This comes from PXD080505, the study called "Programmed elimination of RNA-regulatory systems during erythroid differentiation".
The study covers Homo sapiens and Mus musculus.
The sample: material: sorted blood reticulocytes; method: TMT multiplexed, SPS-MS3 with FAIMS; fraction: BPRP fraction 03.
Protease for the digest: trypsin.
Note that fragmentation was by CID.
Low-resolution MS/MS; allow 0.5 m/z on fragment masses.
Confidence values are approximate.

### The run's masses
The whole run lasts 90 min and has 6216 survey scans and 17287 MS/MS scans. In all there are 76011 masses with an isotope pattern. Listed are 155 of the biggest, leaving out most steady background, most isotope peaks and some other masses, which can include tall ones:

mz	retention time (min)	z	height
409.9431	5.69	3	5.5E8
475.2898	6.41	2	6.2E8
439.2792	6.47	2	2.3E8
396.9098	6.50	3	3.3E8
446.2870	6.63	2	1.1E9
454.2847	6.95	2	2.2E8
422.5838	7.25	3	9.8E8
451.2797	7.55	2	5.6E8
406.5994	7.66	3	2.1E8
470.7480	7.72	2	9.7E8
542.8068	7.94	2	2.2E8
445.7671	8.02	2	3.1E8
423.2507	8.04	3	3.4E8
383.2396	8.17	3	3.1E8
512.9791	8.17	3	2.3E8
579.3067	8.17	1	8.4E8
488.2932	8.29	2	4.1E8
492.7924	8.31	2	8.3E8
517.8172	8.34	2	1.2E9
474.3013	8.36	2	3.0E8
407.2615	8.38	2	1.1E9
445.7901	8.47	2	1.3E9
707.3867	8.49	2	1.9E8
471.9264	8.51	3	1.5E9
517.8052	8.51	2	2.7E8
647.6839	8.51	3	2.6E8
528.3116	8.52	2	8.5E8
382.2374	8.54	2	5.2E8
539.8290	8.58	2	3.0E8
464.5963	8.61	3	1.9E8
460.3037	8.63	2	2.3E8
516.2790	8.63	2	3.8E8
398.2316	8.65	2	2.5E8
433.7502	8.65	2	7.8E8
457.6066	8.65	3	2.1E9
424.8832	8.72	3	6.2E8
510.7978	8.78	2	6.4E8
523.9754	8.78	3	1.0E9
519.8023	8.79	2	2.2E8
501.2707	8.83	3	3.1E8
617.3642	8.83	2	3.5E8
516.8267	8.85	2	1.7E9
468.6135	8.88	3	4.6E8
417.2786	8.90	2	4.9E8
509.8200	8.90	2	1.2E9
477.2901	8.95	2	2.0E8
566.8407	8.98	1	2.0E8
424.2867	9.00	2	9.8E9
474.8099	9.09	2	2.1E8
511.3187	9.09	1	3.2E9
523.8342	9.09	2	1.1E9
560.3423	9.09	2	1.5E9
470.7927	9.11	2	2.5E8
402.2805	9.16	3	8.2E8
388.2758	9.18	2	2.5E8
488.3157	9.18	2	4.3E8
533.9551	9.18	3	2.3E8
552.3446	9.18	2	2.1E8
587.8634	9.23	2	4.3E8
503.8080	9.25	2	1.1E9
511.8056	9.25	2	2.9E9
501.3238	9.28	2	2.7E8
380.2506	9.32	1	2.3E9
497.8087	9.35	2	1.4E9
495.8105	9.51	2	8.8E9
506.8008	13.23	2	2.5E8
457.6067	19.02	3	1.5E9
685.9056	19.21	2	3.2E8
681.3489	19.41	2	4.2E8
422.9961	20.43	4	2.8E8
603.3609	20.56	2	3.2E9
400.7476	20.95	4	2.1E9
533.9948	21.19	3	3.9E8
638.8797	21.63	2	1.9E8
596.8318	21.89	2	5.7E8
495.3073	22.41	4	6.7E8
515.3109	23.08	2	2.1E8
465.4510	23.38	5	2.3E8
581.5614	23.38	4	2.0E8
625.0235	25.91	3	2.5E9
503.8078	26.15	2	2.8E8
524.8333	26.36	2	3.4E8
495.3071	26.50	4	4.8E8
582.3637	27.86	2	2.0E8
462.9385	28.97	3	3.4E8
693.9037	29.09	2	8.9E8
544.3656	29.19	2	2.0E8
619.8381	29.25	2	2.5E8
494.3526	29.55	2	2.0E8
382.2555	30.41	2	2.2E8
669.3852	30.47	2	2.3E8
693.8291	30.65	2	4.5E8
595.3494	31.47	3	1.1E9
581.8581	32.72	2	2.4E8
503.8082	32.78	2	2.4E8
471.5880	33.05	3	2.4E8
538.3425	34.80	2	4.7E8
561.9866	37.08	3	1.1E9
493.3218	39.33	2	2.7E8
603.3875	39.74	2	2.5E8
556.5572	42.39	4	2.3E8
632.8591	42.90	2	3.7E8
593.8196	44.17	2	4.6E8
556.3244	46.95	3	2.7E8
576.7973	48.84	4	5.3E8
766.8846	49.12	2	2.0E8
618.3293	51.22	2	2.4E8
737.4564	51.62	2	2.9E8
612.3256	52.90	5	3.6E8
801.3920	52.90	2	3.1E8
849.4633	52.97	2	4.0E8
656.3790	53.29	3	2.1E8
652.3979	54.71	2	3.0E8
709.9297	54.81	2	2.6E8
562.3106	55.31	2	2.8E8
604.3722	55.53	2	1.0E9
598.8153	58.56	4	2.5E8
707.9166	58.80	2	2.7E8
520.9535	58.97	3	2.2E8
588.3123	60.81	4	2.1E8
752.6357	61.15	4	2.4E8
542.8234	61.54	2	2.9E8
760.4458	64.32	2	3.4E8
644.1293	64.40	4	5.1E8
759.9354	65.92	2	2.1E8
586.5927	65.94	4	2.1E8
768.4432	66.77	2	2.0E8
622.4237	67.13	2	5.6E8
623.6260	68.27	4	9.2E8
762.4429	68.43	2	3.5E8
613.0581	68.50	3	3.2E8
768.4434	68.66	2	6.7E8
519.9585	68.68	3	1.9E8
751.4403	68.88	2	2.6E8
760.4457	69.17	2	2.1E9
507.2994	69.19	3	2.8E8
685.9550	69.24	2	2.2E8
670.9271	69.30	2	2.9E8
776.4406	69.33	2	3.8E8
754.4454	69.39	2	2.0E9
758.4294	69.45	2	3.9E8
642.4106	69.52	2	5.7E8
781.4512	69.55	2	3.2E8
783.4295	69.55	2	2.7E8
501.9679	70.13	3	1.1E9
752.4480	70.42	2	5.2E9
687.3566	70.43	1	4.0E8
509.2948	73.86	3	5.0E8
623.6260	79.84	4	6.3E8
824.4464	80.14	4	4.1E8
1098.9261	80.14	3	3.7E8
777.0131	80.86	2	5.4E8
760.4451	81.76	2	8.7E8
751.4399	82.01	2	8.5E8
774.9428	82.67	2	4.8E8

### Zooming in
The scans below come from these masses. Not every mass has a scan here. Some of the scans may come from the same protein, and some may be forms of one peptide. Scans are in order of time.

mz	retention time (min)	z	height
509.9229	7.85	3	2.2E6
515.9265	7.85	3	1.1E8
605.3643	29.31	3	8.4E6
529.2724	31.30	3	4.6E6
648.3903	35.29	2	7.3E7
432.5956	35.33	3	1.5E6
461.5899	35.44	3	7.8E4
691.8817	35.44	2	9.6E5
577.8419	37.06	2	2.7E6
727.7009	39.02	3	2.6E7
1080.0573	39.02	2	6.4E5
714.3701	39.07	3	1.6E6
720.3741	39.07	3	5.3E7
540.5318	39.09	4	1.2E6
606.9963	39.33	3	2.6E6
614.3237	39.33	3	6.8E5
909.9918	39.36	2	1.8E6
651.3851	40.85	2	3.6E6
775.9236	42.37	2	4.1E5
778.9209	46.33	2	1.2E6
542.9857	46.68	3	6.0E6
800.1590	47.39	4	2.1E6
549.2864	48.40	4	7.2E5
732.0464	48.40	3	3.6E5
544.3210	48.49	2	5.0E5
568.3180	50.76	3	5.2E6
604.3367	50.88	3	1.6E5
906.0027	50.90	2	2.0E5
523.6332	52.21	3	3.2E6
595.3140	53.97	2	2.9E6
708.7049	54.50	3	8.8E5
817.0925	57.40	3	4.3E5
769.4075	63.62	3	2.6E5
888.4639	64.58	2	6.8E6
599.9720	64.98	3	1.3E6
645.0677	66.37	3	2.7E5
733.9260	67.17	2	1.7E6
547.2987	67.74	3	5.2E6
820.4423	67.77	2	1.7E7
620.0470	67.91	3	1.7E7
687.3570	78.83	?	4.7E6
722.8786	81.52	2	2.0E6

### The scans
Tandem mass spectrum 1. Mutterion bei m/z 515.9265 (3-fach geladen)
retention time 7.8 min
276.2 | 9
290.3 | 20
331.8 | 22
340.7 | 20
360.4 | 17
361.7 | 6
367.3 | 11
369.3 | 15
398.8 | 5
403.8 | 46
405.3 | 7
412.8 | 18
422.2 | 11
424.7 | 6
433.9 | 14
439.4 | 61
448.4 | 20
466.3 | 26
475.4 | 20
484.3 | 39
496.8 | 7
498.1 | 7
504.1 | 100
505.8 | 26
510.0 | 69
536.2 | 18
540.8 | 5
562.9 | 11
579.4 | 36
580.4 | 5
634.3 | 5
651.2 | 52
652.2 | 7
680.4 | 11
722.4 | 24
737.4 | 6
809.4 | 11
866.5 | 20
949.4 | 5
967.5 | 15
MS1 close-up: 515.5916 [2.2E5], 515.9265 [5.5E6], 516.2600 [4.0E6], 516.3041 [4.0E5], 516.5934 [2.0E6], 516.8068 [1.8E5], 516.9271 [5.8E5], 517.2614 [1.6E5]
Ions assigned: 422.2 y3 +SC(cam)R, 536.2 y4 +N, 651.2 y5 +D, 722.4 y6 +A, 361.7 y6^2, 809.4 y7 +S, 866.5 y8 +G, 433.9 y8^2, 967.5 y9 +T, 484.3 y9^2, 540.8 y10^2 +L, 367.3 b1 +(tmt)-H, 466.3 b2 +V, 579.4 b3 +L, 290.3 b3^2, 680.4 b4 +T, 340.7 b4^2, 737.4 b5 +G, 369.3 b5^2, 412.8 b6^2 +S, 505.8 b8^2 +AD, 562.9 b9^2 +N, 634.3 y5-17, 424.7 y8-18^2, 949.4 y9-18, 475.4 y9-18^2, 403.8 b6-18^2, 439.4 b7-18^2, 496.8 b8-18^2, 448.4 b7^2 or b2-18, 510.0 parent-18^3, 580.4 b3 iso1, 652.2 y5 iso1
Peptide candidates:
  (tmt)-HVLTGSADNSC(cam)R: 0.99

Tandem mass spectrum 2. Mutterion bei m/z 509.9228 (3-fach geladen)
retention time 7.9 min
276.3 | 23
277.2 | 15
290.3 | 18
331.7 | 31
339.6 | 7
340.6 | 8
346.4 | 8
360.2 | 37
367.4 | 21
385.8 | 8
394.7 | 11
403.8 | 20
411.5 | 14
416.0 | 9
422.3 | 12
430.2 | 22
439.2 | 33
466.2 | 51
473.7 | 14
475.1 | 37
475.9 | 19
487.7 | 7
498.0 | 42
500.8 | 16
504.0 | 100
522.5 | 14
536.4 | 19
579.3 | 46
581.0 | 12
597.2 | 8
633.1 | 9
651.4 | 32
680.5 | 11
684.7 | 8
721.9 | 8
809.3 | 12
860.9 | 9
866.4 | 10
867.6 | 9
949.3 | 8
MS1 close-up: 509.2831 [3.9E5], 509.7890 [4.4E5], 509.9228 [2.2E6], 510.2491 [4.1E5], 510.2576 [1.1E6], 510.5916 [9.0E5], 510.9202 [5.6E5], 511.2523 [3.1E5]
Relative to scan 1, the neutral mass is about 18.01 Da lighter. Shared peaks include scan 1's b1, b3, b3^2, y3, y4, y5, y7 and y8. Moved by the same mass, divided by the ion's charge: that scan's b4^2 to 331.7, b5^2 to 360.2, b6^2 to 403.8, y9^2 to 475.1.
Ions assigned: 422.3 y3 +SC(cam)R, 536.4 y4 +N, 651.4 y5 +D, 809.3 y7 +SA, 866.4 y8 +G, 475.1 y9^2 +T(-h2o), 367.4 b1 +(tmt)-H, 579.3 b3 +VL, 290.3 b3^2, 331.7 b4^2 +T(-h2o), 360.2 b5^2 +G, 403.8 b6^2 +S, 439.2 b7^2 +A, 504.0 parent-18^3
Peptide candidates:
  (tmt)-HVLT(-h2o)GSADNSC(cam)R: 0.90

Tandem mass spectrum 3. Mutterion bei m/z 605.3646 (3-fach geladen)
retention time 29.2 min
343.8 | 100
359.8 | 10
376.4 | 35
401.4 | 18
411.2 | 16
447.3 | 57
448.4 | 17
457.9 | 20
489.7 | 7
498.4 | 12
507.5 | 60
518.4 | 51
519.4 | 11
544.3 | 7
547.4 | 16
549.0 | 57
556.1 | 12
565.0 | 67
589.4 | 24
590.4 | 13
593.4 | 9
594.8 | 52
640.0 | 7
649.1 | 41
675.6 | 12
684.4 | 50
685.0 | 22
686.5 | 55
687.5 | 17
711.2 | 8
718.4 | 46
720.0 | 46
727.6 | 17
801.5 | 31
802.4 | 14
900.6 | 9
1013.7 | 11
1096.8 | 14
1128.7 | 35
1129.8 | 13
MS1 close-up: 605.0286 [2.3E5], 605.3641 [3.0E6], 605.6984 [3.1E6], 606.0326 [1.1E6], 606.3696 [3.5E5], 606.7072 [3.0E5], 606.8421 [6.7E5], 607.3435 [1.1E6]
Ions assigned: 376.4 y1 +K(tmt), 447.3 y2 +A, 518.4 y3 +A, 589.4 y4 +A, 686.5 y5 +P, 343.8 y5^2, 801.5 y6 +D, 401.4 y6^2, 900.6 y7 +V, 1096.8 y9 +PV, 549.0 y9^2, 727.6 y10^2 +K(tmt), 547.4 y12^3 +SV, 718.4 b5, 359.8 b5^2, 457.9 b7^2 +PV, 1013.7 b8 +V, 507.5 b8^2, 1128.7 b9 +D, 565.0 b9^2, 649.1 b11^2 +PA, 684.4 b12^2 +A, 720.0 b13^2 +A, 498.4 b8-18^2, 556.1 b9-18^2, 640.0 b11-18^2, 675.6 b12-18^2, 711.2 b13-18^2, 448.4 y2 iso1, 519.4 y3 iso1, 687.5 y5 iso1, 802.4 y6 iso1, 1129.8 b9 iso1
Peptide candidates:
  SSSVK(tmt)PVVDPAAAK(tmt): 0.99

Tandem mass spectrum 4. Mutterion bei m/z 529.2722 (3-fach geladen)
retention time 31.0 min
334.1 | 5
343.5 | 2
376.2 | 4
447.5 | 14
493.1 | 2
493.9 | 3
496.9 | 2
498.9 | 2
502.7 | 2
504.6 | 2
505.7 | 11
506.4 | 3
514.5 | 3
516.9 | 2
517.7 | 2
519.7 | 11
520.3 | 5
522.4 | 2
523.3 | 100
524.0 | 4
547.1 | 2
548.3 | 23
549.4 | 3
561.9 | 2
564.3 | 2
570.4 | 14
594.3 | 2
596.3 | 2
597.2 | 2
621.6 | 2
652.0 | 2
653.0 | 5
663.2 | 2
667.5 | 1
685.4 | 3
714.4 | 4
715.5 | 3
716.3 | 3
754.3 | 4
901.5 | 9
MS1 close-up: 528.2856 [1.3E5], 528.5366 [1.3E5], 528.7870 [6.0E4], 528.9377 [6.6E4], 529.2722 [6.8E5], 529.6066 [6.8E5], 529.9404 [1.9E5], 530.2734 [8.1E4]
Ions assigned: 376.2 y1 +K(tmt), 447.5 y2 +A, 548.3 y3 +T, 685.4 y4 +H, 496.9 y6^2 +C(cam)F, 754.3 b4, 901.5 b5 +F, 519.7 b6^2 +H, 570.4 b7^2 or y7^2, 523.3 parent-18^3, 549.4 y3 iso1
Peptide candidates:
  (tmt)-C(cam)GFC(cam)FHTAK(tmt): 0.99

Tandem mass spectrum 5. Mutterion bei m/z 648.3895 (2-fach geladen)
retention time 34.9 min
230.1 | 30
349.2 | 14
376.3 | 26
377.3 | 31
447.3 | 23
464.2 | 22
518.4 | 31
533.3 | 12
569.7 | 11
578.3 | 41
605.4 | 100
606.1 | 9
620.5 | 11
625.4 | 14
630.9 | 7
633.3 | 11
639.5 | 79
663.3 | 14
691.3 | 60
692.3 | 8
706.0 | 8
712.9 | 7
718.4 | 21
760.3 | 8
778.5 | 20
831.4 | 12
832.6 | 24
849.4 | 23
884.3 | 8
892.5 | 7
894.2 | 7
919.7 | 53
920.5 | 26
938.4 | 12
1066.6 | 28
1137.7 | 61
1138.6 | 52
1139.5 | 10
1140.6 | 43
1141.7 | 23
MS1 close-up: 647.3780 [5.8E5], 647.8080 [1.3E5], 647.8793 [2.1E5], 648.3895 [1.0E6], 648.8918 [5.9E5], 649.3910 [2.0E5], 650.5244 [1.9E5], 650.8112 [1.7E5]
Ions assigned: 376.3 y1 +K(tmt), 447.3 y2 +A, 518.4 y3 +A, 605.4 y4 +S, 718.4 y5 +I, 832.6 y6 +N, 919.7 y7 +S, 377.3 b1 +(tmt)-F, 464.2 b2 +S, 578.3 b3 +N, 691.3 b4 +I, 778.5 b5 +S, 849.4 b6 +A, 349.2 a1, 892.5 a7, 639.5 parent-18^2, 692.3 b4 iso1
Peptide candidates:
  (tmt)-FSNISAAK(tmt): 0.99

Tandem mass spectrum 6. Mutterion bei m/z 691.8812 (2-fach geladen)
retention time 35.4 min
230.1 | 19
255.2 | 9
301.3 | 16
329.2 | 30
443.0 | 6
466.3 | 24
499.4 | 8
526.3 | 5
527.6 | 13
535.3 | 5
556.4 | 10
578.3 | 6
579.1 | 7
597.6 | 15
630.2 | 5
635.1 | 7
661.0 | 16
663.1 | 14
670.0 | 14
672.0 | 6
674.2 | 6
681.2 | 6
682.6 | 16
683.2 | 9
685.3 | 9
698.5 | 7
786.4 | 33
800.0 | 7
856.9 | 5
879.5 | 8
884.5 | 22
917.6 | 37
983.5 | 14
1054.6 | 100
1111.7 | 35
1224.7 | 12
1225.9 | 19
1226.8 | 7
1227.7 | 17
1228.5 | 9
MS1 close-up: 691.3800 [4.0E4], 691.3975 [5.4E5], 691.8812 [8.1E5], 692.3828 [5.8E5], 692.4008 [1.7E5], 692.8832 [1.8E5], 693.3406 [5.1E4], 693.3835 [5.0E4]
Ions assigned: 499.4 y4, 685.3 y5 +W, 786.4 y6 +T, 917.6 y7 +M, 1054.6 y8 +H, 329.2 b1 +(tmt)-V, 466.3 b2 +H, 698.5 b4 +MT, 884.5 b5 +W, 443.0 b5^2, 983.5 b6 +V, 1111.7 b7 +Q, 556.4 b7^2, 255.2 y2-17, 301.3 a1, 683.2 parent-18^2
Peptide candidates:
  (tmt)-VHMTWVQPR: 0.99

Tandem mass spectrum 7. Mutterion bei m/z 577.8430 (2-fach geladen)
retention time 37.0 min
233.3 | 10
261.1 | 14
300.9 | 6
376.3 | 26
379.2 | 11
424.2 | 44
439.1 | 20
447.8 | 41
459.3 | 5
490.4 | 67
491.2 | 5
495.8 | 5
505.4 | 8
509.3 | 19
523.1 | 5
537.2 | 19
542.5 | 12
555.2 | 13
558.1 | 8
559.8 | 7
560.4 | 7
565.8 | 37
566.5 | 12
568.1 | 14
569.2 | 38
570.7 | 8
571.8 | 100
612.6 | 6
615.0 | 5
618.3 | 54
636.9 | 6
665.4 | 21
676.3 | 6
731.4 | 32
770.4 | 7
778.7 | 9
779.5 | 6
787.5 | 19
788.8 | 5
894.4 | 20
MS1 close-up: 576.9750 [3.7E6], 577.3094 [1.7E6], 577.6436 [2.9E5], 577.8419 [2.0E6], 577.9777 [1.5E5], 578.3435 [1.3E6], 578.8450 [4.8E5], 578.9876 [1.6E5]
Ions assigned: 376.3 y1 +K(tmt), 490.4 y2 +N, 618.3 y3 +Q, 731.4 y4 +L, 894.4 y5 +Y, 447.8 y5^2, 261.1 b2 +IF, 424.2 b3 +Y, 537.2 b4 +L, 665.4 b5 +Q, 233.3 a2, 509.3 a4, 569.2 parent-18^2, 491.2 y2 iso1
Peptide candidates:
  IFYLQNK(tmt): 0.98

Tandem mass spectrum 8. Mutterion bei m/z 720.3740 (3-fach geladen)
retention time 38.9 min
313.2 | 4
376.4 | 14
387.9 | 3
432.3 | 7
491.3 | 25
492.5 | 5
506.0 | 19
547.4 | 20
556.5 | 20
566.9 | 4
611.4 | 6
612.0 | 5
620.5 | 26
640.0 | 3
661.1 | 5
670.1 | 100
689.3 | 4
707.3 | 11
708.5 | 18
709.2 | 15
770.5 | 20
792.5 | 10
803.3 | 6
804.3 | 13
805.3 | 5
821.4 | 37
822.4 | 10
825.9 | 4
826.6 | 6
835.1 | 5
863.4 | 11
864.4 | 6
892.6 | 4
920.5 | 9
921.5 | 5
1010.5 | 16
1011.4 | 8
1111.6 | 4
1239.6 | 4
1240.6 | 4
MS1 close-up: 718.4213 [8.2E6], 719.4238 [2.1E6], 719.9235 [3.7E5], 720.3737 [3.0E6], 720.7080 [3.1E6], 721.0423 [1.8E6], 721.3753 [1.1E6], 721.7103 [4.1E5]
Ions assigned: 376.4 y1 +K(tmt), 491.3 y2 +D, 707.3 y4 +SE, 821.4 y5 +N, 920.5 y6 +V, 792.5 b5, 863.4 b6 +A, 1010.5 b7 +F, 506.0 b7^2, 1111.6 b8 +T, 556.5 b8^2, 1239.6 b9 +Q, 620.5 b9^2, 670.1 b10^2 +V, 770.5 b12^2 +NS, 892.6 b14^2 +ED, 689.3 y4-18, 803.3 y5-18, 804.3 y5-17, 640.0 y9-18^2, 547.4 b8-18^2, 611.4 b9-18^2, 492.5 y2 iso1, 805.3 y5-17 iso1, 822.4 y5 iso1, 864.4 b6 iso1, 921.5 y6 iso1, 1011.4 b7 iso1, 1240.6 b9 iso1
Peptide candidates:
  (tmt)-TC(cam)TTVAFTQVNSEDK(tmt): 0.99

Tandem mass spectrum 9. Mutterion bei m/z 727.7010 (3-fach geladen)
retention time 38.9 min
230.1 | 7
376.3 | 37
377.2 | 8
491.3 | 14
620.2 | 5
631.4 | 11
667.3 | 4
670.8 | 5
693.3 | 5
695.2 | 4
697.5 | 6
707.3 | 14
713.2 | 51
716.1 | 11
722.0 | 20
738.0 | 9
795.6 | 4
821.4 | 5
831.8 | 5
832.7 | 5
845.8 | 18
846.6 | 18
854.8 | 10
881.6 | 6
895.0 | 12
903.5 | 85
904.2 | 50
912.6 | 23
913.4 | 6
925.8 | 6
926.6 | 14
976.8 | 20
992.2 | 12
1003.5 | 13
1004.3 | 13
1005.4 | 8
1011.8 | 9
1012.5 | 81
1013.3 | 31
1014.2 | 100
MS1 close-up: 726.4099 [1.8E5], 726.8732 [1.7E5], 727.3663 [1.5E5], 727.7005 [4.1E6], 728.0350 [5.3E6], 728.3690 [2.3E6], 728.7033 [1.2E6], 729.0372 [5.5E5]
Ions assigned: none
Peptide candidates: unidentified

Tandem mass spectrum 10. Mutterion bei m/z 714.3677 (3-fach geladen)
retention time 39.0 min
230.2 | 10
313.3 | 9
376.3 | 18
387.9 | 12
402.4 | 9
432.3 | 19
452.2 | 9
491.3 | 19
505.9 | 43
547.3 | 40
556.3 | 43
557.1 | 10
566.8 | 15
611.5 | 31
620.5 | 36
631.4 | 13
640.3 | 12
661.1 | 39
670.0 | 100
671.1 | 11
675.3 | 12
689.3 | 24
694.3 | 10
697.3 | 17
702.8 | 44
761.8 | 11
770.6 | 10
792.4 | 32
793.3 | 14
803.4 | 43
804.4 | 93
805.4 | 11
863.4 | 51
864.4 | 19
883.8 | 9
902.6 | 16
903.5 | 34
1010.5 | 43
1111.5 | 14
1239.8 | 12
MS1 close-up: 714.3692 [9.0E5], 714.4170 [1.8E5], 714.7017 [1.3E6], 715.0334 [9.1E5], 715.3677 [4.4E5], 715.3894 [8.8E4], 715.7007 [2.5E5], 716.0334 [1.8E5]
Ions assigned: 376.3 y1 +K(tmt), 491.3 y2 +D, 689.3 y4 +SE(-h2o), 803.4 y5 +N, 402.4 y5^2, 902.6 y6 +V, 452.2 y6^2, 640.3 y9^2 +FTQ, 792.4 b5, 863.4 b6 +A, 432.3 b6^2, 1010.5 b7 +F, 505.9 b7^2, 1111.5 b8 +T, 556.3 b8^2, 620.5 b9^2 +Q, 670.0 b10^2 +V, 770.6 b12^2 +NS, 883.8 b14^2 +E(-h2o)D, 547.3 b8-18^2, 611.5 b9-18^2, 661.1 b10-18^2, 675.3 y10^2 or b4-18, 793.3 b5 iso1, 864.4 b6 iso1
Peptide candidates:
  (tmt)-TC(cam)TTVAFTQVNSE(-h2o)DK(tmt): 0.45
  (tmt)-TC(cam)TTVAFTQVNS(-h2o)EDK(tmt): 0.35
  (tmt)-TC(cam)TTVAFTQVNSED(-h2o)K(tmt): 0.10
The fragments leave the site open.

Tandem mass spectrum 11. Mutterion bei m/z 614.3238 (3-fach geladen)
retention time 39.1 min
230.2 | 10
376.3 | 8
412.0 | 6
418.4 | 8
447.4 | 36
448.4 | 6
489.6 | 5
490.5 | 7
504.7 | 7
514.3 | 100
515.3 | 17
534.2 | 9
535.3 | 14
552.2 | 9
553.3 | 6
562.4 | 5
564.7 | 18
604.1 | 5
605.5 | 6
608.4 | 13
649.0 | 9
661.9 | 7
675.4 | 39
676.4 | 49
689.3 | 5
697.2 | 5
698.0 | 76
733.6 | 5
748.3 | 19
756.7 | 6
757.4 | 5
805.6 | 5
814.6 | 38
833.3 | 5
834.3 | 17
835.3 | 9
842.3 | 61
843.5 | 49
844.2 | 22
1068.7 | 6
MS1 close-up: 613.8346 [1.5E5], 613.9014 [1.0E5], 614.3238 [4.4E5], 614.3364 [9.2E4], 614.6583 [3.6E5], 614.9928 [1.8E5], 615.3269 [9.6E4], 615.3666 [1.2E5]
Ions assigned: none
Peptide candidates: no reliable match

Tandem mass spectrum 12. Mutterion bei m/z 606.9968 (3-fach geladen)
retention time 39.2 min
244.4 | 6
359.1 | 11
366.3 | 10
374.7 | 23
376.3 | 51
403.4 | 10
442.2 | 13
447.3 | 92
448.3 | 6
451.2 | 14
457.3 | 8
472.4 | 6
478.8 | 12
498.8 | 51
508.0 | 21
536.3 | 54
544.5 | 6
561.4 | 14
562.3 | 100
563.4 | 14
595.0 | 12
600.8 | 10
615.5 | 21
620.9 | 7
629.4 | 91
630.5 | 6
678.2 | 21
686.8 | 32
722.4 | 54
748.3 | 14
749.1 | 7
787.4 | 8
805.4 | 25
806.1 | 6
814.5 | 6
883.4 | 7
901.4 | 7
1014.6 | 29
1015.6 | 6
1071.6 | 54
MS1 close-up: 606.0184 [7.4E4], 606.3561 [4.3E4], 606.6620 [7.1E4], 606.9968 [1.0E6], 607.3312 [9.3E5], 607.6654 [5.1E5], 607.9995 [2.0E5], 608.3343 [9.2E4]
Ions assigned: 376.3 y1 +K(tmt), 447.3 y2 +A, 562.3 y3 +D, 748.3 y4 +W, 374.7 y4^2, 805.4 y5 +G, 403.4 y5^2, 457.3 b2 +(tmt)-VQ, 814.5 b5 +NQD, 901.4 b6 +S, 451.2 b6^2, 1014.6 b7 +L, 508.0 b7^2, 1071.6 b8 +G, 536.3 b8^2, 629.4 b9^2 +W, 686.8 b10^2 +D, 722.4 b11^2 +A, 544.5 y3-18, 787.4 y5-18, 883.4 b6-18, 442.2 b6-18^2, 498.8 b7-18^2, 448.3 y2 iso1, 563.4 y3 iso1, 1015.6 b7 iso1
Peptide candidates:
  (tmt)-VQNQDSLGWDAK(tmt): 0.99

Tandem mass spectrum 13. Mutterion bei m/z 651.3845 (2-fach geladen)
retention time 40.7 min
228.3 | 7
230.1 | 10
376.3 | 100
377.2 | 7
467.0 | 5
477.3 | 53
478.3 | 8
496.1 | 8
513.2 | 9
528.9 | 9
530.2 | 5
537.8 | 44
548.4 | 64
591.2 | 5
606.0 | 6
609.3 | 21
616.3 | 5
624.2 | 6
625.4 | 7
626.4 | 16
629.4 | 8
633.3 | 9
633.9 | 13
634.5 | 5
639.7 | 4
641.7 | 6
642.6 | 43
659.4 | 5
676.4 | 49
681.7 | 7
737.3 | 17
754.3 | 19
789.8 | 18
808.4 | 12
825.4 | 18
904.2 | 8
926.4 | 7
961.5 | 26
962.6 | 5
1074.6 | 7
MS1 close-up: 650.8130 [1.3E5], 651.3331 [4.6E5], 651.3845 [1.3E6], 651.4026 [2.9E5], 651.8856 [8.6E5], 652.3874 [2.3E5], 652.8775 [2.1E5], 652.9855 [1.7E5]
Ions assigned: 376.3 y1 +K(tmt), 477.3 y2 +T, 548.4 y3 +A, 676.4 y4 +Q, 961.5 y7 +GDL, 1074.6 y8 +I, 537.8 y8^2, 228.3 b2 +LN, 513.2 b5 +IGD, 626.4 b6 +L, 754.3 b7 +Q, 825.4 b8 +A, 926.4 b9 +T, 659.4 y4-17, 528.9 y8-18^2, 496.1 b5-17, 609.3 b6-17, 737.3 b7-17, 808.4 b8-17, 642.6 parent-18^2, 377.2 y1 iso1, 478.3 y2 iso1, 962.6 y7 iso1
Peptide candidates:
  LNIGDLQATK(tmt): 0.99

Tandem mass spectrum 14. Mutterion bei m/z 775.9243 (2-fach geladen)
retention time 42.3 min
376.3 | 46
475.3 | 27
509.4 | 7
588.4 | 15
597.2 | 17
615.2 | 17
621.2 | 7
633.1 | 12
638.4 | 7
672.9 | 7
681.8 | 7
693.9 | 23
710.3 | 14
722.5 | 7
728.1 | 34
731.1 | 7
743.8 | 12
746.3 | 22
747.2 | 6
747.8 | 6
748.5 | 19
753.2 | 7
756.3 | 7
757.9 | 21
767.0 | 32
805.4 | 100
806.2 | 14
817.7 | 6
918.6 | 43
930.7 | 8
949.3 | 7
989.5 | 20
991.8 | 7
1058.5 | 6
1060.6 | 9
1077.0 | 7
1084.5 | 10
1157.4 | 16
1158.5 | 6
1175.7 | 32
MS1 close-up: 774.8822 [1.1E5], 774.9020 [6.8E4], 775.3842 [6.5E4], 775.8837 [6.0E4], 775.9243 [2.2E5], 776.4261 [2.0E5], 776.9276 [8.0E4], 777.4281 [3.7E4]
Ions assigned: 376.3 y1 +K(tmt), 475.3 y2 +V, 588.4 y3 +L, 748.5 y4 +C(cam), 805.4 y5 +G, 918.6 y6 +L, 989.5 y7 +A, 1060.6 y8 +A, 638.4 y11^2 +GGT, 681.8 y12^2 +S, 633.1 b8, 746.3 b9 +L, 1175.7 b13, 672.9 y12-18^2, 615.2 b8-18, 1058.5 b12-18, 1157.4 b13-18, 767.0 parent-18^2, 747.2 b9 iso1, 806.2 y5 iso1, 1158.5 b13-18 iso1
Peptide candidates:
  STSGGTAALGC(cam)LVK(tmt): 0.99

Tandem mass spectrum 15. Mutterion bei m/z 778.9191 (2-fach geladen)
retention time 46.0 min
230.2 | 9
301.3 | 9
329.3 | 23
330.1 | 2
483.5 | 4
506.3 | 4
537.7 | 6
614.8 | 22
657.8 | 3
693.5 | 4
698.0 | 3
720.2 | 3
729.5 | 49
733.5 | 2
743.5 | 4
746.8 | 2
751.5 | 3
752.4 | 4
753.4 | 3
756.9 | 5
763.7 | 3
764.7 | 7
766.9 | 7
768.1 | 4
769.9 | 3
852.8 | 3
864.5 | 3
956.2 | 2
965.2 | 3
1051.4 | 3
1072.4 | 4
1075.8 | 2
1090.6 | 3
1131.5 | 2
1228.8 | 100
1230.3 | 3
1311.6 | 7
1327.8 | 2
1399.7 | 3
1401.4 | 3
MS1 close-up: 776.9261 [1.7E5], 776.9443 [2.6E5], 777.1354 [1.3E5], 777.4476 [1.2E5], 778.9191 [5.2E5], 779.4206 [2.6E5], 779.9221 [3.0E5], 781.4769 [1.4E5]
Ions assigned: 506.3 y4, 864.5 y7 +TQE, 1131.5 y10 +GPL, 1228.8 y11 +P, 614.8 y11^2, 329.3 b1 +(tmt)-V, 483.5 b3 +PG, 693.5 b5 +PL, 1311.6 b10, 301.3 a1, 769.9 parent-18^2
Peptide candidates:
  (tmt)-VPGPLTQEMEAR: 0.99

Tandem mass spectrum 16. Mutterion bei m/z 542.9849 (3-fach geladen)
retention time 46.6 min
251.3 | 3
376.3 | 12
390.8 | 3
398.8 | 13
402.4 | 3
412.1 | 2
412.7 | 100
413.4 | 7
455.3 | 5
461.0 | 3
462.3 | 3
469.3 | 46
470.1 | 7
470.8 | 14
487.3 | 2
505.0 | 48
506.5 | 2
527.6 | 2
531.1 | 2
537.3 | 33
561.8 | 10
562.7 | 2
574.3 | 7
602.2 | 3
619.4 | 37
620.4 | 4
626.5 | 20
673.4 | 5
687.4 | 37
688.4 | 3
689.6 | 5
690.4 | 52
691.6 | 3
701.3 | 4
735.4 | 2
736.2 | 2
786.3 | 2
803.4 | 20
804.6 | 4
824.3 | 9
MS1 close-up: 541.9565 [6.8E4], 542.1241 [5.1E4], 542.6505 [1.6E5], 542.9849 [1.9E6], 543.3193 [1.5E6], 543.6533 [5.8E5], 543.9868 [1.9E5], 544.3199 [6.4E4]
Ions assigned: 376.3 y1 +K(tmt), 619.4 y3 +NE, 690.4 y4 +A, 803.4 y5 +L, 402.4 y5^2, 470.8 y6^2 +H, 574.3 b3 +(tmt)-AC(cam)L, 687.4 b4 +L, 824.3 b5 +H, 412.7 b5^2, 469.3 b6^2 +L, 505.0 b7^2 +A, 561.8 b8^2 +N, 626.5 b9^2 +E, 487.3 y2-18, 673.4 y4-17, 537.3 parent-18^3, 620.4 y3 iso1, 688.4 b4 iso1, 691.6 y4 iso1, 804.6 y5 iso1
Peptide candidates:
  (tmt)-AC(cam)LLHLANEK(tmt): 0.99

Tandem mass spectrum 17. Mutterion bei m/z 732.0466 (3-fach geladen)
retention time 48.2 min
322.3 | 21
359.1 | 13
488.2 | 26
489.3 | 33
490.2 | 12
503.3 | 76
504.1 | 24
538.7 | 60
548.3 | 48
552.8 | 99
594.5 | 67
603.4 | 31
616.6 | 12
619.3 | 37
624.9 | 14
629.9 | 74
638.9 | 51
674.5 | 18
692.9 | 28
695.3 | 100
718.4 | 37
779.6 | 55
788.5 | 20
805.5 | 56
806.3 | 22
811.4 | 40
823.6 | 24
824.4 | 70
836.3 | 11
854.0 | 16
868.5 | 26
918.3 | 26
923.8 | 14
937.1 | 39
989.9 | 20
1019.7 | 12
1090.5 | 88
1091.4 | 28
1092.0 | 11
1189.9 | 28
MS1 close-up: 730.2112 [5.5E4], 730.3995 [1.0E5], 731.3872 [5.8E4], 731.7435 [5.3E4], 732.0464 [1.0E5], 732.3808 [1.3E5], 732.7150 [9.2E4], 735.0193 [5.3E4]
Ions assigned: 322.3 y2 +FR, 548.3 y4 +PE, 619.3 y5 +A, 718.4 y6 +V, 805.5 y7 +S, 1090.5 y10 +TAL, 692.9 y13^2 +GHV, 854.0 y15^2 +WH, 488.2 b2 +(tmt)-EE, 811.4 b4 +WH, 868.5 b5 +G, 503.3 b6^2 +H, 552.8 b7^2 +V, 603.4 b8^2 +T, 638.9 b9^2 +A, 695.3 b10^2 +L, 788.5 b12^2 +SV, 824.4 b13^2 +A, 937.1 b15^2 +PE, 594.5 b8-18^2, 629.9 b9-18^2, 779.6 b12-18^2, 806.3 y7 iso1, 1091.4 y10 iso1
Peptide candidates:
  (tmt)-EEWHGHVTALSVAPEFR: 0.99

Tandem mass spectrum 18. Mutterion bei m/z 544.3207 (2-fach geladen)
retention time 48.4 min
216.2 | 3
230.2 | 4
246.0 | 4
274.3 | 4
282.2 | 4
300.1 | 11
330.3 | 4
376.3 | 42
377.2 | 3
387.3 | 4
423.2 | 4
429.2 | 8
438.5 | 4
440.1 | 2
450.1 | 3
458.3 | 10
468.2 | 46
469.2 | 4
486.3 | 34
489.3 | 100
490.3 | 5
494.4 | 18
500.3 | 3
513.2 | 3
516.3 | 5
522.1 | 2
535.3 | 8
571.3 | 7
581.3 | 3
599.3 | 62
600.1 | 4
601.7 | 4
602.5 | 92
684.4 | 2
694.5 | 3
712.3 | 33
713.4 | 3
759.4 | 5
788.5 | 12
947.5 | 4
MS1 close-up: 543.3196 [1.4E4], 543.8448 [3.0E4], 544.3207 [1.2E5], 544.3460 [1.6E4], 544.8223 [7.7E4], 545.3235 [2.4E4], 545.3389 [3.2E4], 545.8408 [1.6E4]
Ions assigned: 376.3 y1 +K(tmt), 489.3 y2 +I, 602.5 y3 +I, 788.5 y4 +W, 300.1 b3 +DPS, 486.3 b4 +W, 599.3 b5 +I, 712.3 b6 +I, 429.2 y5-18^2, 282.2 b3-18, 468.2 b4-18, 581.3 b5-18, 458.3 a4, 571.3 a5, 684.4 a6, 535.3 parent-18^2, 377.2 y1 iso1, 469.2 b4-18 iso1, 490.3 y2 iso1, 600.1 b5 iso1, 713.4 b6 iso1
Peptide candidates:
  DPSWIIK(tmt): 0.99

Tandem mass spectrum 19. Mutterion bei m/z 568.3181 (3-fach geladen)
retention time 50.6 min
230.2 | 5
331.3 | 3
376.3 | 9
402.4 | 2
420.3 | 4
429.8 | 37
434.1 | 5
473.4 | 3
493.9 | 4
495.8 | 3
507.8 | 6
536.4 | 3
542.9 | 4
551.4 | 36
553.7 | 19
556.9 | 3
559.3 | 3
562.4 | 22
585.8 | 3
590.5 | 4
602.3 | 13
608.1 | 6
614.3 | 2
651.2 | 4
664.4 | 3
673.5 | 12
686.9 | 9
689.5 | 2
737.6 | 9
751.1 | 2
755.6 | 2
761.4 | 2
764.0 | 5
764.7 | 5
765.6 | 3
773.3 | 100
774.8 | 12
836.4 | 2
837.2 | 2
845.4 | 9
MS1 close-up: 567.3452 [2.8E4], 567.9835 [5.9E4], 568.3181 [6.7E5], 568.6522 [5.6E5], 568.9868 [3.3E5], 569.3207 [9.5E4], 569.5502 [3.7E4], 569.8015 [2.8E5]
Ions assigned: 376.3 y1 +K(tmt), 590.5 y3 +TL, 689.5 y4 +V, 551.4 y7^2 +NE(na)F, 686.9 y10^2 +AAE, 331.3 b1 +(tmt)-T, 402.4 b2 +A, 473.4 b3 +A, 602.3 b4 +E, 507.8 b7^2 +NE(na)F, 664.4 b10^2 +VTL, 562.4 parent-18^3
Peptide candidates:
  (tmt)-TAAENEFVTLK(tmt) with a sodium ion in place of a proton (+21.982 Da) (unlocalised): 0.90

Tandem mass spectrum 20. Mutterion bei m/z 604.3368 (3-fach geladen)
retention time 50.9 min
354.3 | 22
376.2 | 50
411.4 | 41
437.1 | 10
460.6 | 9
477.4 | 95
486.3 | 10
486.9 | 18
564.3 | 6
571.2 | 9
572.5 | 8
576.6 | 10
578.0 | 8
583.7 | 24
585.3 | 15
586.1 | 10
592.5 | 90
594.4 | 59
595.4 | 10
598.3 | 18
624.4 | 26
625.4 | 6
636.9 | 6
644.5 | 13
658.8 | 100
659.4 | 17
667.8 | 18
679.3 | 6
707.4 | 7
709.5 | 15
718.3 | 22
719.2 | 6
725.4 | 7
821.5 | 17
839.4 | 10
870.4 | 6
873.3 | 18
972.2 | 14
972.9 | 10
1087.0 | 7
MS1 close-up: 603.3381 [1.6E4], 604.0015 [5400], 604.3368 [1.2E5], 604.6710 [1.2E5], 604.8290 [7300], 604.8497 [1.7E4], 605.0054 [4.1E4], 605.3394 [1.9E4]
Ions assigned: 376.2 y1 +K(tmt), 477.4 y2 +T, 624.4 y3 +F, 725.4 y4 +T, 839.4 y5 +N, 873.3 b6, 437.1 b6^2, 486.9 b7^2 +V, 594.4 b9^2 +NT, 667.8 b10^2 +F, 718.3 b11^2 +T, 707.4 y4-18, 821.5 y5-18, 585.3 b9-18^2, 658.8 b10-18^2, 709.5 b11-18^2, 598.3 parent-18^3, 625.4 y3 iso1
Peptide candidates:
  (tmt)-SIEQDAVNTFTK(tmt): 0.99

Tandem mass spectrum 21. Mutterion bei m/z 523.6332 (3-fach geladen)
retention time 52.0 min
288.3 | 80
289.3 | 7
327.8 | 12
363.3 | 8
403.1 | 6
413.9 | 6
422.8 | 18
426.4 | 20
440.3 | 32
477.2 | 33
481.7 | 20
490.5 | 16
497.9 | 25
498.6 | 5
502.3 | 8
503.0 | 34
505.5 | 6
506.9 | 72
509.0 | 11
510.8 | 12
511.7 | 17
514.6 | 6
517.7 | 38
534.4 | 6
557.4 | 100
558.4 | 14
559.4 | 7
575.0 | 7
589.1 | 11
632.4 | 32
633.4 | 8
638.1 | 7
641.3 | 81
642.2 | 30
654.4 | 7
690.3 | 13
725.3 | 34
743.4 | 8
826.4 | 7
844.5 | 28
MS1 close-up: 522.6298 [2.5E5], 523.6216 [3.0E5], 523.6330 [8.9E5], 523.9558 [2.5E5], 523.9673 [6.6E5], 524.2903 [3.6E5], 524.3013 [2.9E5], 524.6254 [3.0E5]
Ions assigned: 288.3 y2 +LR, 403.1 y3 +D, 502.3 y4 +V, 589.1 y5 +S, 690.3 y6 +T, 844.5 y8 +T(-h2o)A, 422.8 y8^2, 506.9 y10^2 +PA, 557.4 b3 +(tmt)-VID, 654.4 b4 +P, 725.3 b5 +A, 440.3 b7^2 +T(-h2o)A, 534.4 b9^2 +TS, 641.3 b11^2 +VD, 743.4 y7-18, 826.4 y8-18, 497.9 y10-18^2, 481.7 b8-18^2, 575.0 b10-18^2, 632.4 b11-18^2, 517.7 parent-18^3, 558.4 b3 iso1
Peptide candidates:
  (tmt)-VIDPAT(-h2o)ATSVDLR: 0.60
  (tmt)-VIDPATAT(-h2o)SVDLR: 0.10
The fragments leave the site open.

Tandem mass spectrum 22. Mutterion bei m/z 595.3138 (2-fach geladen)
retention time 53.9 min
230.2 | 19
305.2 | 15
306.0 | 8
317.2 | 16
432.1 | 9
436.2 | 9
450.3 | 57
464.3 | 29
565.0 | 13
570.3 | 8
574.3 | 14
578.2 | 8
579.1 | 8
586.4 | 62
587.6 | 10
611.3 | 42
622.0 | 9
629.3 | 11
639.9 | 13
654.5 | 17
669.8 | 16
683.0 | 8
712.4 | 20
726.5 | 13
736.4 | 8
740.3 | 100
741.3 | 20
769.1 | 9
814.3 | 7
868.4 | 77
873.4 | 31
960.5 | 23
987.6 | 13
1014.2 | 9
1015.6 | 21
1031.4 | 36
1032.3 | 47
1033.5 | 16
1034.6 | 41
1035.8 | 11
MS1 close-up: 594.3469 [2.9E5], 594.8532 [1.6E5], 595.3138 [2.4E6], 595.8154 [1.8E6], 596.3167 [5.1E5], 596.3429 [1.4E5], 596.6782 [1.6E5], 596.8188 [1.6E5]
Ions assigned: 450.3 y3 +QFR, 579.1 y4 +E, 726.5 y5 +F, 873.4 y6 +F, 317.2 b1 +(tmt)-S, 464.3 b2 +F, 611.3 b3 +F, 740.3 b4 +E, 868.4 b5 +Q, 1015.6 b6 +F, 305.2 y2-17, 436.2 a2, 712.4 a4, 586.4 parent-18^2, 741.3 b4 iso1
Peptide candidates:
  (tmt)-SFFEQFR: 0.99

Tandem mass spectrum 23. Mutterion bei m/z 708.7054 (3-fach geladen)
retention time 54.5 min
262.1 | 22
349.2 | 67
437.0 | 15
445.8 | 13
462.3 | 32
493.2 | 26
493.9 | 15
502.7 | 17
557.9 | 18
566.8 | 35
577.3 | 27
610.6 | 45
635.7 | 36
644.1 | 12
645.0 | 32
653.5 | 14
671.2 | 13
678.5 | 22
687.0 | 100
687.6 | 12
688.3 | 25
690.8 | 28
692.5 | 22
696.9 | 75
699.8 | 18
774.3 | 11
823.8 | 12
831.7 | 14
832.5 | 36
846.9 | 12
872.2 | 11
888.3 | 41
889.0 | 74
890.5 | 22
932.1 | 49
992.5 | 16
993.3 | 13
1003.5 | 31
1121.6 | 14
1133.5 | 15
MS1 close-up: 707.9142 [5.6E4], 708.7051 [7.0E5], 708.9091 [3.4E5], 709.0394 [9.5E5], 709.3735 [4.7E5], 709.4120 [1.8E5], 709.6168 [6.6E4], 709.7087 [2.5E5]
Ions assigned: 262.1 y2 +SR, 349.2 y3 +S, 462.3 y4 +I, 577.3 y5 +D, 992.5 y9, 1121.6 y10 +E, 696.9 y13^2 +GTI, 890.5 b7, 445.8 b7^2, 1003.5 b8 +I, 566.8 b9^2 +E, 610.6 b10^2 +S, 774.3 b13^2 +SLQ, 888.3 b15^2 +DI, 932.1 b16^2 +S, 557.9 b9-18^2, 645.0 b11-18^2
Peptide candidates:
  (tmt)-LSSSQGTIESSLQDISSR: 0.90

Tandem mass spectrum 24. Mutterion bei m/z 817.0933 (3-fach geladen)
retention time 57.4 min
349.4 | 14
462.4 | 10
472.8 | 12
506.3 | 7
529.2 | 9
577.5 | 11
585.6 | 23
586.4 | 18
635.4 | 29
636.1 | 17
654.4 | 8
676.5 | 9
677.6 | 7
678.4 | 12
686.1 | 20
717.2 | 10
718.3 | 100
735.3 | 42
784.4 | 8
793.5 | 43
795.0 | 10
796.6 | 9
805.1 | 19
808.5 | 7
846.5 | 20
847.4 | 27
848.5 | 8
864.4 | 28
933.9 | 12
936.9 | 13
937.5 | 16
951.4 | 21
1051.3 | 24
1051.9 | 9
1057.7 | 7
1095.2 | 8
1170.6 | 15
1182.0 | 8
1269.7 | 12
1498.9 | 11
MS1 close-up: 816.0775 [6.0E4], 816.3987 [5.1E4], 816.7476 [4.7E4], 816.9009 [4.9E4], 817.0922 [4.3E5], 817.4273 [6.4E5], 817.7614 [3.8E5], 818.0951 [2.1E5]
Ions assigned: 462.4 y4, 678.4 y6 +TD, 735.3 y7 +G, 864.4 y8 +E, 951.4 y9 +S, 847.4 b7, 472.8 b8^2 +P, 1057.7 b9 +L, 1170.6 b10 +L, 1269.7 b11 +V, 635.4 b11^2, 686.1 b12^2 +T, 1498.9 b13 +Q, 793.5 b14^2 +S, 936.9 b17^2 +EGT, 1051.3 b19^2 +DL, 718.3 y7-17, 846.5 y8-18, 784.4 b14-18^2, 848.5 b7 iso1
Peptide candidates:
  (tmt)-LGDSSSAPLLVTQSEGTDLSSR: 0.99

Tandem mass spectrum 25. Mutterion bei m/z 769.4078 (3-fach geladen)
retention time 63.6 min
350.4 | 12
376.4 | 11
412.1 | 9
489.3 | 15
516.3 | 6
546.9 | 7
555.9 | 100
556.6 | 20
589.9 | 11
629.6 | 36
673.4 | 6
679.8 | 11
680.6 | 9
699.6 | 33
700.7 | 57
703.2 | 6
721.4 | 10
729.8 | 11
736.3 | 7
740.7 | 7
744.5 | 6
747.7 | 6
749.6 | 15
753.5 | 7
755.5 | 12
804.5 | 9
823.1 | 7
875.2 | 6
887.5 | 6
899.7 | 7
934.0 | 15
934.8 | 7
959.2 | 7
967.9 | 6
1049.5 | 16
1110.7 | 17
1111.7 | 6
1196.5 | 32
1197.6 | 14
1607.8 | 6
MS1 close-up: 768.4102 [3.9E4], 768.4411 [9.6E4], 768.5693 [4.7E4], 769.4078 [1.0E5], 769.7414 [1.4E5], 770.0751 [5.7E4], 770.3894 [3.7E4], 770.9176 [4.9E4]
Ions assigned: 376.4 y1 +K(tmt), 489.3 y2 +L, 699.6 y4 +PI, 350.4 y4^2, 1110.7 y8, 555.9 y8^2, 629.6 y9^2 +F, 679.8 y10^2 +T, 729.8 y11^2 +V, 875.2 y13^2 +YQ, 959.2 y15^2 +PA, 721.4 b6, 1049.5 b9 +QVT, 1196.5 b10 +F, 1607.8 b14, 804.5 b14^2, 703.2 b6-18, 516.3 b9-18^2, 589.9 b10-18^2, 1111.7 y8 iso1, 1197.6 b10 iso1
Peptide candidates:
  NM(ox)QPAYQVTFPGQEPILK(tmt): 0.99

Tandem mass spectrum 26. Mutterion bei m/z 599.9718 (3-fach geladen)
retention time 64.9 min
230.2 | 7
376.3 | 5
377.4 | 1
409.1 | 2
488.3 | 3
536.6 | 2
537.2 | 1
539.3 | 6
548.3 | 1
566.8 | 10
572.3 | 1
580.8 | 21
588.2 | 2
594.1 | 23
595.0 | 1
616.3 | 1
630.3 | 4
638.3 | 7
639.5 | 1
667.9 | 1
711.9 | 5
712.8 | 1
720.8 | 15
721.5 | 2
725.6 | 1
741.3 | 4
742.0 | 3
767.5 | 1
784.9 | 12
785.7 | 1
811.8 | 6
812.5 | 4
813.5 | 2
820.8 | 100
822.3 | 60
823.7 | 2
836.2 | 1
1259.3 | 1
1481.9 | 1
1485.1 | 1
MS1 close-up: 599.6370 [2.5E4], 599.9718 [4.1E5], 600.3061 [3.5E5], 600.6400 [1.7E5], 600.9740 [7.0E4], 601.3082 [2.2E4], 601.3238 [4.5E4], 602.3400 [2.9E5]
Ions assigned: 376.3 y1 +K(tmt), 539.3 y2 +Y, 638.3 y3 +V, 488.3 y5^2 +WE(na), 741.3 y9^2, 580.8 b7^2, 630.3 b8^2 +V, 711.9 b9^2 +Y, 594.1 parent-18^3, 377.4 y1 iso1, 639.5 y3 iso1
Peptide candidates:
  (tmt)-SFMNNWEVYK(tmt) with a sodium ion in place of a proton (+21.982 Da); the site is not settled: 0.40

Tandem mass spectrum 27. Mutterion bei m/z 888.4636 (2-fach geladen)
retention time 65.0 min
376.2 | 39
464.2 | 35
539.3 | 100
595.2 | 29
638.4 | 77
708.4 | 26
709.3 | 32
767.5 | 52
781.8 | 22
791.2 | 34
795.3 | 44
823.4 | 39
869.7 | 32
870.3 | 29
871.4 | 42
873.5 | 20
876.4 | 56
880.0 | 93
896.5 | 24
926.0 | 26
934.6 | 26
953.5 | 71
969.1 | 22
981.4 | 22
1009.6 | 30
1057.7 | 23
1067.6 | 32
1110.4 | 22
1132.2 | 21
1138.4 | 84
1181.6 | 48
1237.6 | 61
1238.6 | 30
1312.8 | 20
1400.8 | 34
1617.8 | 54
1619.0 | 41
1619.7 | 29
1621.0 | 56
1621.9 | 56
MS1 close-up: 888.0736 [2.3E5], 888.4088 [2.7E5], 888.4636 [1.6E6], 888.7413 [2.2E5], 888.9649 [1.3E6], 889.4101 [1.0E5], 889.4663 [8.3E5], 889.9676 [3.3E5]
Ions assigned: 376.2 y1 +K(tmt), 539.3 y2 +Y, 638.4 y3 +V, 767.5 y4 +E, 953.5 y5 +W, 1067.6 y6 +N, 1181.6 y7 +N, 1312.8 y8 +M, 464.2 b2 +(tmt)-SF, 595.2 b3 +M, 709.3 b4 +N, 823.4 b5 +N, 1009.6 b6 +W, 1138.4 b7 +E, 1237.6 b8 +V, 1400.8 b9 +Y, 981.4 a6, 1238.6 b8 iso1
Peptide candidates:
  (tmt)-SFMNNWEVYK(tmt): 0.99

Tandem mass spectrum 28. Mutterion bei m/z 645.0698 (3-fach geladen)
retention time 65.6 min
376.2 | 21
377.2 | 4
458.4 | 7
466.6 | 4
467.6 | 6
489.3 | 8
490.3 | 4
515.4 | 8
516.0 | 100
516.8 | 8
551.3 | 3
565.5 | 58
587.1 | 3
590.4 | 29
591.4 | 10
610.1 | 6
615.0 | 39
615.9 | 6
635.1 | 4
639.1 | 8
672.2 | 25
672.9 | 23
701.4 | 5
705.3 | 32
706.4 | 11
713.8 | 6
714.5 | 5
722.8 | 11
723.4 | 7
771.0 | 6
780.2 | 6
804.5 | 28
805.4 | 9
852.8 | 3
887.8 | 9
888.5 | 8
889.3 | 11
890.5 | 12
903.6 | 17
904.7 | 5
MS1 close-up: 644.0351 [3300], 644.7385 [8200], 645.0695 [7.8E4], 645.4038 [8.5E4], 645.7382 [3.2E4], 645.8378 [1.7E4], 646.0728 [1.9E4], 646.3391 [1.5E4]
Ions assigned: 376.2 y1 +K(tmt), 489.3 y2 +L, 590.4 y3 +T, 705.3 y4 +D, 804.5 y5 +V, 903.6 y6 +V, 458.4 b5^2, 516.0 b6^2 +D, 565.5 b7^2 +V, 615.0 b8^2 +V, 672.2 b9^2 +D, 722.8 b10^2 +T, 639.1 parent-18^3, 377.2 y1 iso1, 591.4 y3 iso1, 706.4 y4 iso1, 805.4 y5 iso1, 904.7 y6 iso1
Peptide candidates:
  (tmt)-K(tmt)GSLADVVDTLK(tmt): 0.99

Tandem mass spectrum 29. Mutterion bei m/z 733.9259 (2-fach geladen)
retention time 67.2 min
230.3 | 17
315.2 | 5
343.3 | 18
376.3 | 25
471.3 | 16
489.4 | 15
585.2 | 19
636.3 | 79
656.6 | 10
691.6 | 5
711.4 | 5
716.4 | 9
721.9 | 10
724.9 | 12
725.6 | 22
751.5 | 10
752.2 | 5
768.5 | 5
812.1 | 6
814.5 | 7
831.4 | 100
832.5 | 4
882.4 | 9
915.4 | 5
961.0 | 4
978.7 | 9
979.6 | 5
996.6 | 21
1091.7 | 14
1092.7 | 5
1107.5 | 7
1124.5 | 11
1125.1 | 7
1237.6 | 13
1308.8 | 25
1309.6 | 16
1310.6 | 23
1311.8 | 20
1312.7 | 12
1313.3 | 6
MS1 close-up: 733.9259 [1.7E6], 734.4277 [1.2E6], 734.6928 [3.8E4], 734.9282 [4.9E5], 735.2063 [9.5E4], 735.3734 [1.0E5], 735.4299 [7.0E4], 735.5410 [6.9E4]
Ions assigned: 376.3 y1 +K(tmt), 489.4 y2 +L, 636.3 y3 +F, 751.5 y4 +D, 882.4 y5 +M, 996.6 y6 +N, 1124.5 y7 +Q, 343.3 b1 +(tmt)-L, 471.3 b2 +Q, 585.2 b3 +N, 716.4 b4 +M, 831.4 b5 +D, 1091.7 b7 +FL, 1107.5 y7-17, 814.5 b5-17, 315.2 a1, 978.7 b6 or y6-18, 724.9 parent-18^2, 832.5 b5 iso1, 1092.7 b7 iso1
Peptide candidates:
  (tmt)-LQNMDFLK(tmt): 0.99

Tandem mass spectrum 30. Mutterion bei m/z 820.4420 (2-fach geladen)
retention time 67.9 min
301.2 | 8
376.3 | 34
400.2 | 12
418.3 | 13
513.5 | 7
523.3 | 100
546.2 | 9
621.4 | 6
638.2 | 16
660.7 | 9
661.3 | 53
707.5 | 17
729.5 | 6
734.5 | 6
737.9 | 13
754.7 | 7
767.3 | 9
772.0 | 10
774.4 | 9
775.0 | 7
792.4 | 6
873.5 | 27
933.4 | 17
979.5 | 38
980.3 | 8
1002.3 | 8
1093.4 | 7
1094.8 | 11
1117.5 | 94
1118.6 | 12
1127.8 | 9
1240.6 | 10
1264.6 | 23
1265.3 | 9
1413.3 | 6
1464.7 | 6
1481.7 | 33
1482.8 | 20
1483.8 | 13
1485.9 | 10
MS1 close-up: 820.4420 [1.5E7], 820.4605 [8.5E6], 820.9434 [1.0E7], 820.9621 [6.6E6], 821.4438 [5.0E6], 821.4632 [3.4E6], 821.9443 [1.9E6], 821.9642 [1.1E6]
Ions assigned: 376.3 y1 +K(tmt), 523.3 y2 +F, 638.2 y3 +D, 767.3 y4 +E, 979.5 y6 +LV, 1094.8 y7 +D, 418.3 b2 +(tmt)-GM, 546.2 b3 +Q, 661.3 b4 +D, 774.4 b5 +L, 873.5 b6 +V, 1002.3 b7 +E, 1117.5 b8 +D, 1264.6 b9 +F, 621.4 y3-17, 400.2 b2-18, 1118.6 b8 iso1
Peptide candidates:
  (tmt)-GMQDLVEDFK(tmt): 0.99

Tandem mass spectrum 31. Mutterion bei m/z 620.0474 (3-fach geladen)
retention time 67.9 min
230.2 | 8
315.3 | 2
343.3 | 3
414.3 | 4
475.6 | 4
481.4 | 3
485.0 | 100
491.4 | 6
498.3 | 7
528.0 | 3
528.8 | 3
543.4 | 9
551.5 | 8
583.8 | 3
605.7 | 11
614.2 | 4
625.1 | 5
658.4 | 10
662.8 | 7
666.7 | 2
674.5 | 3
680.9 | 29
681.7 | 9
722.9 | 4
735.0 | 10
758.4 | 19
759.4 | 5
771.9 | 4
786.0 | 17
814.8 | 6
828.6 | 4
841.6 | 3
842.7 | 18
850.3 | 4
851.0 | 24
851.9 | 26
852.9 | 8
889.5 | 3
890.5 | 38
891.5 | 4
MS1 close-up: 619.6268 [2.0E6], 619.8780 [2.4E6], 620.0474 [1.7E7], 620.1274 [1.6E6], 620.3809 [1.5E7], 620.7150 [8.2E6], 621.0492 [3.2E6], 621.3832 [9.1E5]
Ions assigned: 498.3 y4, 485.0 y6^2 +IK(tmt), 658.4 y9^2 +MTD, 722.9 y10^2 +E, 758.4 y11^2 +A, 343.3 b1 +(tmt)-I, 414.3 b2 +A, 543.4 b3 +E, 674.5 b4 +M, 890.5 b6 +TD, 680.9 b8^2 +IK(tmt), 786.0 b10^2 +PI, 842.7 b11^2 +L, 481.4 y4-17, 315.3 a1, 891.5 b6 iso1
Peptide candidates:
  (tmt)-IAEMTDIK(tmt)PILR: 0.99

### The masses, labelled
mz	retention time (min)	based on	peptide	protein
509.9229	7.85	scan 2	(tmt)-HVLT(-h2o)GSADNSC(cam)R	Eif3i
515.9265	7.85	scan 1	(tmt)-HVLTGSADNSC(cam)R	Eif3i
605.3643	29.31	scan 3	SSSVK(tmt)PVVDPAAAK(tmt)	Ciapin1
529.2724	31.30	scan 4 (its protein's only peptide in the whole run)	(tmt)-C(cam)GFC(cam)FHTAK(tmt)	Rsad2 (rests on one peptide)
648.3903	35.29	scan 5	(tmt)-FSNISAAK(tmt)	Cct4 (or a close relative)
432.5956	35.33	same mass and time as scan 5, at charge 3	(tmt)-FSNISAAK(tmt)	Cct4 (or a close relative)
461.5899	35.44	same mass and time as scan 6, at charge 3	(tmt)-VHMTWVQPR	Psmd13
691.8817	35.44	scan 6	(tmt)-VHMTWVQPR	Psmd13
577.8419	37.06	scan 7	IFYLQNK(tmt)	Slc14a1
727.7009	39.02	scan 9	no label	-
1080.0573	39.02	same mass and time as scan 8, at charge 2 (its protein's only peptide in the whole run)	(tmt)-TC(cam)TTVAFTQVNSEDK(tmt)	Rpl7a (rests on one peptide)
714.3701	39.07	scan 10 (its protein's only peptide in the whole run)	(tmt)-TC(cam)TTVAFTQVNSE(-h2o)DK(tmt) (site uncertain)	Rpl7a (rests on one peptide)
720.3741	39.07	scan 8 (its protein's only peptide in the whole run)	(tmt)-TC(cam)TTVAFTQVNSEDK(tmt)	Rpl7a (rests on one peptide)
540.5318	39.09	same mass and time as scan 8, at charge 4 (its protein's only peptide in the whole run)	(tmt)-TC(cam)TTVAFTQVNSEDK(tmt)	Rpl7a (rests on one peptide)
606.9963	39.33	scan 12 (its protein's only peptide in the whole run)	(tmt)-VQNQDSLGWDAK(tmt)	Abcb7 (rests on one peptide)
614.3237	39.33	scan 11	no label	-
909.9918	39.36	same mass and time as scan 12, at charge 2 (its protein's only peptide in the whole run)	(tmt)-VQNQDSLGWDAK(tmt)	Abcb7 (rests on one peptide)
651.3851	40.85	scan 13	LNIGDLQATK(tmt)	Psmd13
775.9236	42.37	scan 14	STSGGTAALGC(cam)LVK(tmt)	Immunoglobulin gamma-1 heavy chain (P0DOX5) (or a close relative)
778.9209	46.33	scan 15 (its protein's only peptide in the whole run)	(tmt)-VPGPLTQEMEAR	Ankzf1 (rests on one peptide)
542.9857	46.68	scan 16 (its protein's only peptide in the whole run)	(tmt)-AC(cam)LLHLANEK(tmt)	Ncaph (rests on one peptide)
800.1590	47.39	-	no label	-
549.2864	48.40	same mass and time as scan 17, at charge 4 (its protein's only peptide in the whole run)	(tmt)-EEWHGHVTALSVAPEFR	Naa20 (rests on one peptide)
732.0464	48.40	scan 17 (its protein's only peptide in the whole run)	(tmt)-EEWHGHVTALSVAPEFR	Naa20 (rests on one peptide)
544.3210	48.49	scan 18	DPSWIIK(tmt)	Pitrm1
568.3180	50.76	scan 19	(tmt)-TAAENEFVTLK(tmt) with a sodium ion in place of a proton (+21.982 Da); the site is not settled	KRT6A of Homo sapiens (or a close relative), a contaminant
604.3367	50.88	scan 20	(tmt)-SIEQDAVNTFTK(tmt)	Akap10
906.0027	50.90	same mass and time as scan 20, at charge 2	(tmt)-SIEQDAVNTFTK(tmt)	Akap10
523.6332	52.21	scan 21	(tmt)-VIDPAT(-h2o)ATSVDLR (uncertain)	Cct4, if the peptide is right
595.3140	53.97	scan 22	(tmt)-SFFEQFR	Xpo7
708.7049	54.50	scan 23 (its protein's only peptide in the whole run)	(tmt)-LSSSQGTIESSLQDISSR	Tbk1 (rests on one peptide)
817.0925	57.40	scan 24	(tmt)-LGDSSSAPLLVTQSEGTDLSSR	Akap10
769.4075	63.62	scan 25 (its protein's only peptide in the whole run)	NM(ox)QPAYQVTFPGQEPILK(tmt)	Eif2d (rests on one peptide)
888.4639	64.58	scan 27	(tmt)-SFMNNWEVYK(tmt)	Pfkm
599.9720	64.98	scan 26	(tmt)-SFMNNWEVYK(tmt) with a sodium ion in place of a proton (+21.982 Da); the site is not settled (only a guess)	Pfkm, if the peptide is right
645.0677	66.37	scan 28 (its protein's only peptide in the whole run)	(tmt)-K(tmt)GSLADVVDTLK(tmt)	Sox6 (or a close relative) (rests on one peptide)
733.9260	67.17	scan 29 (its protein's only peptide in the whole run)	(tmt)-LQNMDFLK(tmt)	Haus1 (rests on one peptide)
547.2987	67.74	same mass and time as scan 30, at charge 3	(tmt)-GMQDLVEDFK(tmt)	KRT6A of Homo sapiens (or a close relative), a contaminant
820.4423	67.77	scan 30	(tmt)-GMQDLVEDFK(tmt)	KRT6A of Homo sapiens (or a close relative), a contaminant
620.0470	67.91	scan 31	(tmt)-IAEMTDIK(tmt)PILR	Pitrm1
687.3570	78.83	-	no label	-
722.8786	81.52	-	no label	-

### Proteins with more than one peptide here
- Scans 6 and 13: 2 peptides of 26S proteasome non-ATPase regulatory subunit 13 (Psmd13, Q9WVJ2). These scans cover residues 123-132 and 331-339 of its 376 residues.
- Scans 18 and 31: 2 peptides of Presequence protease, mitochondrial (Pitrm1, Q8K411). These scans cover residues 752-763 and 1030-1036 of its 1036 residues.
- Scans 19 and 30: 2 peptides of Keratin, type II cytoskeletal 6A (KRT6A, P02538, Homo sapiens), a common contaminant. These scans cover residues 241-250 and 261-271 of its 564 residues. 1 of the peptides could also come from a close relative.
- Scans 20 and 24: 2 peptides of A-kinase anchor protein 10, mitochondrial (Akap10, O88845). These scans cover residues 207-228 and 293-304 of its 662 residues.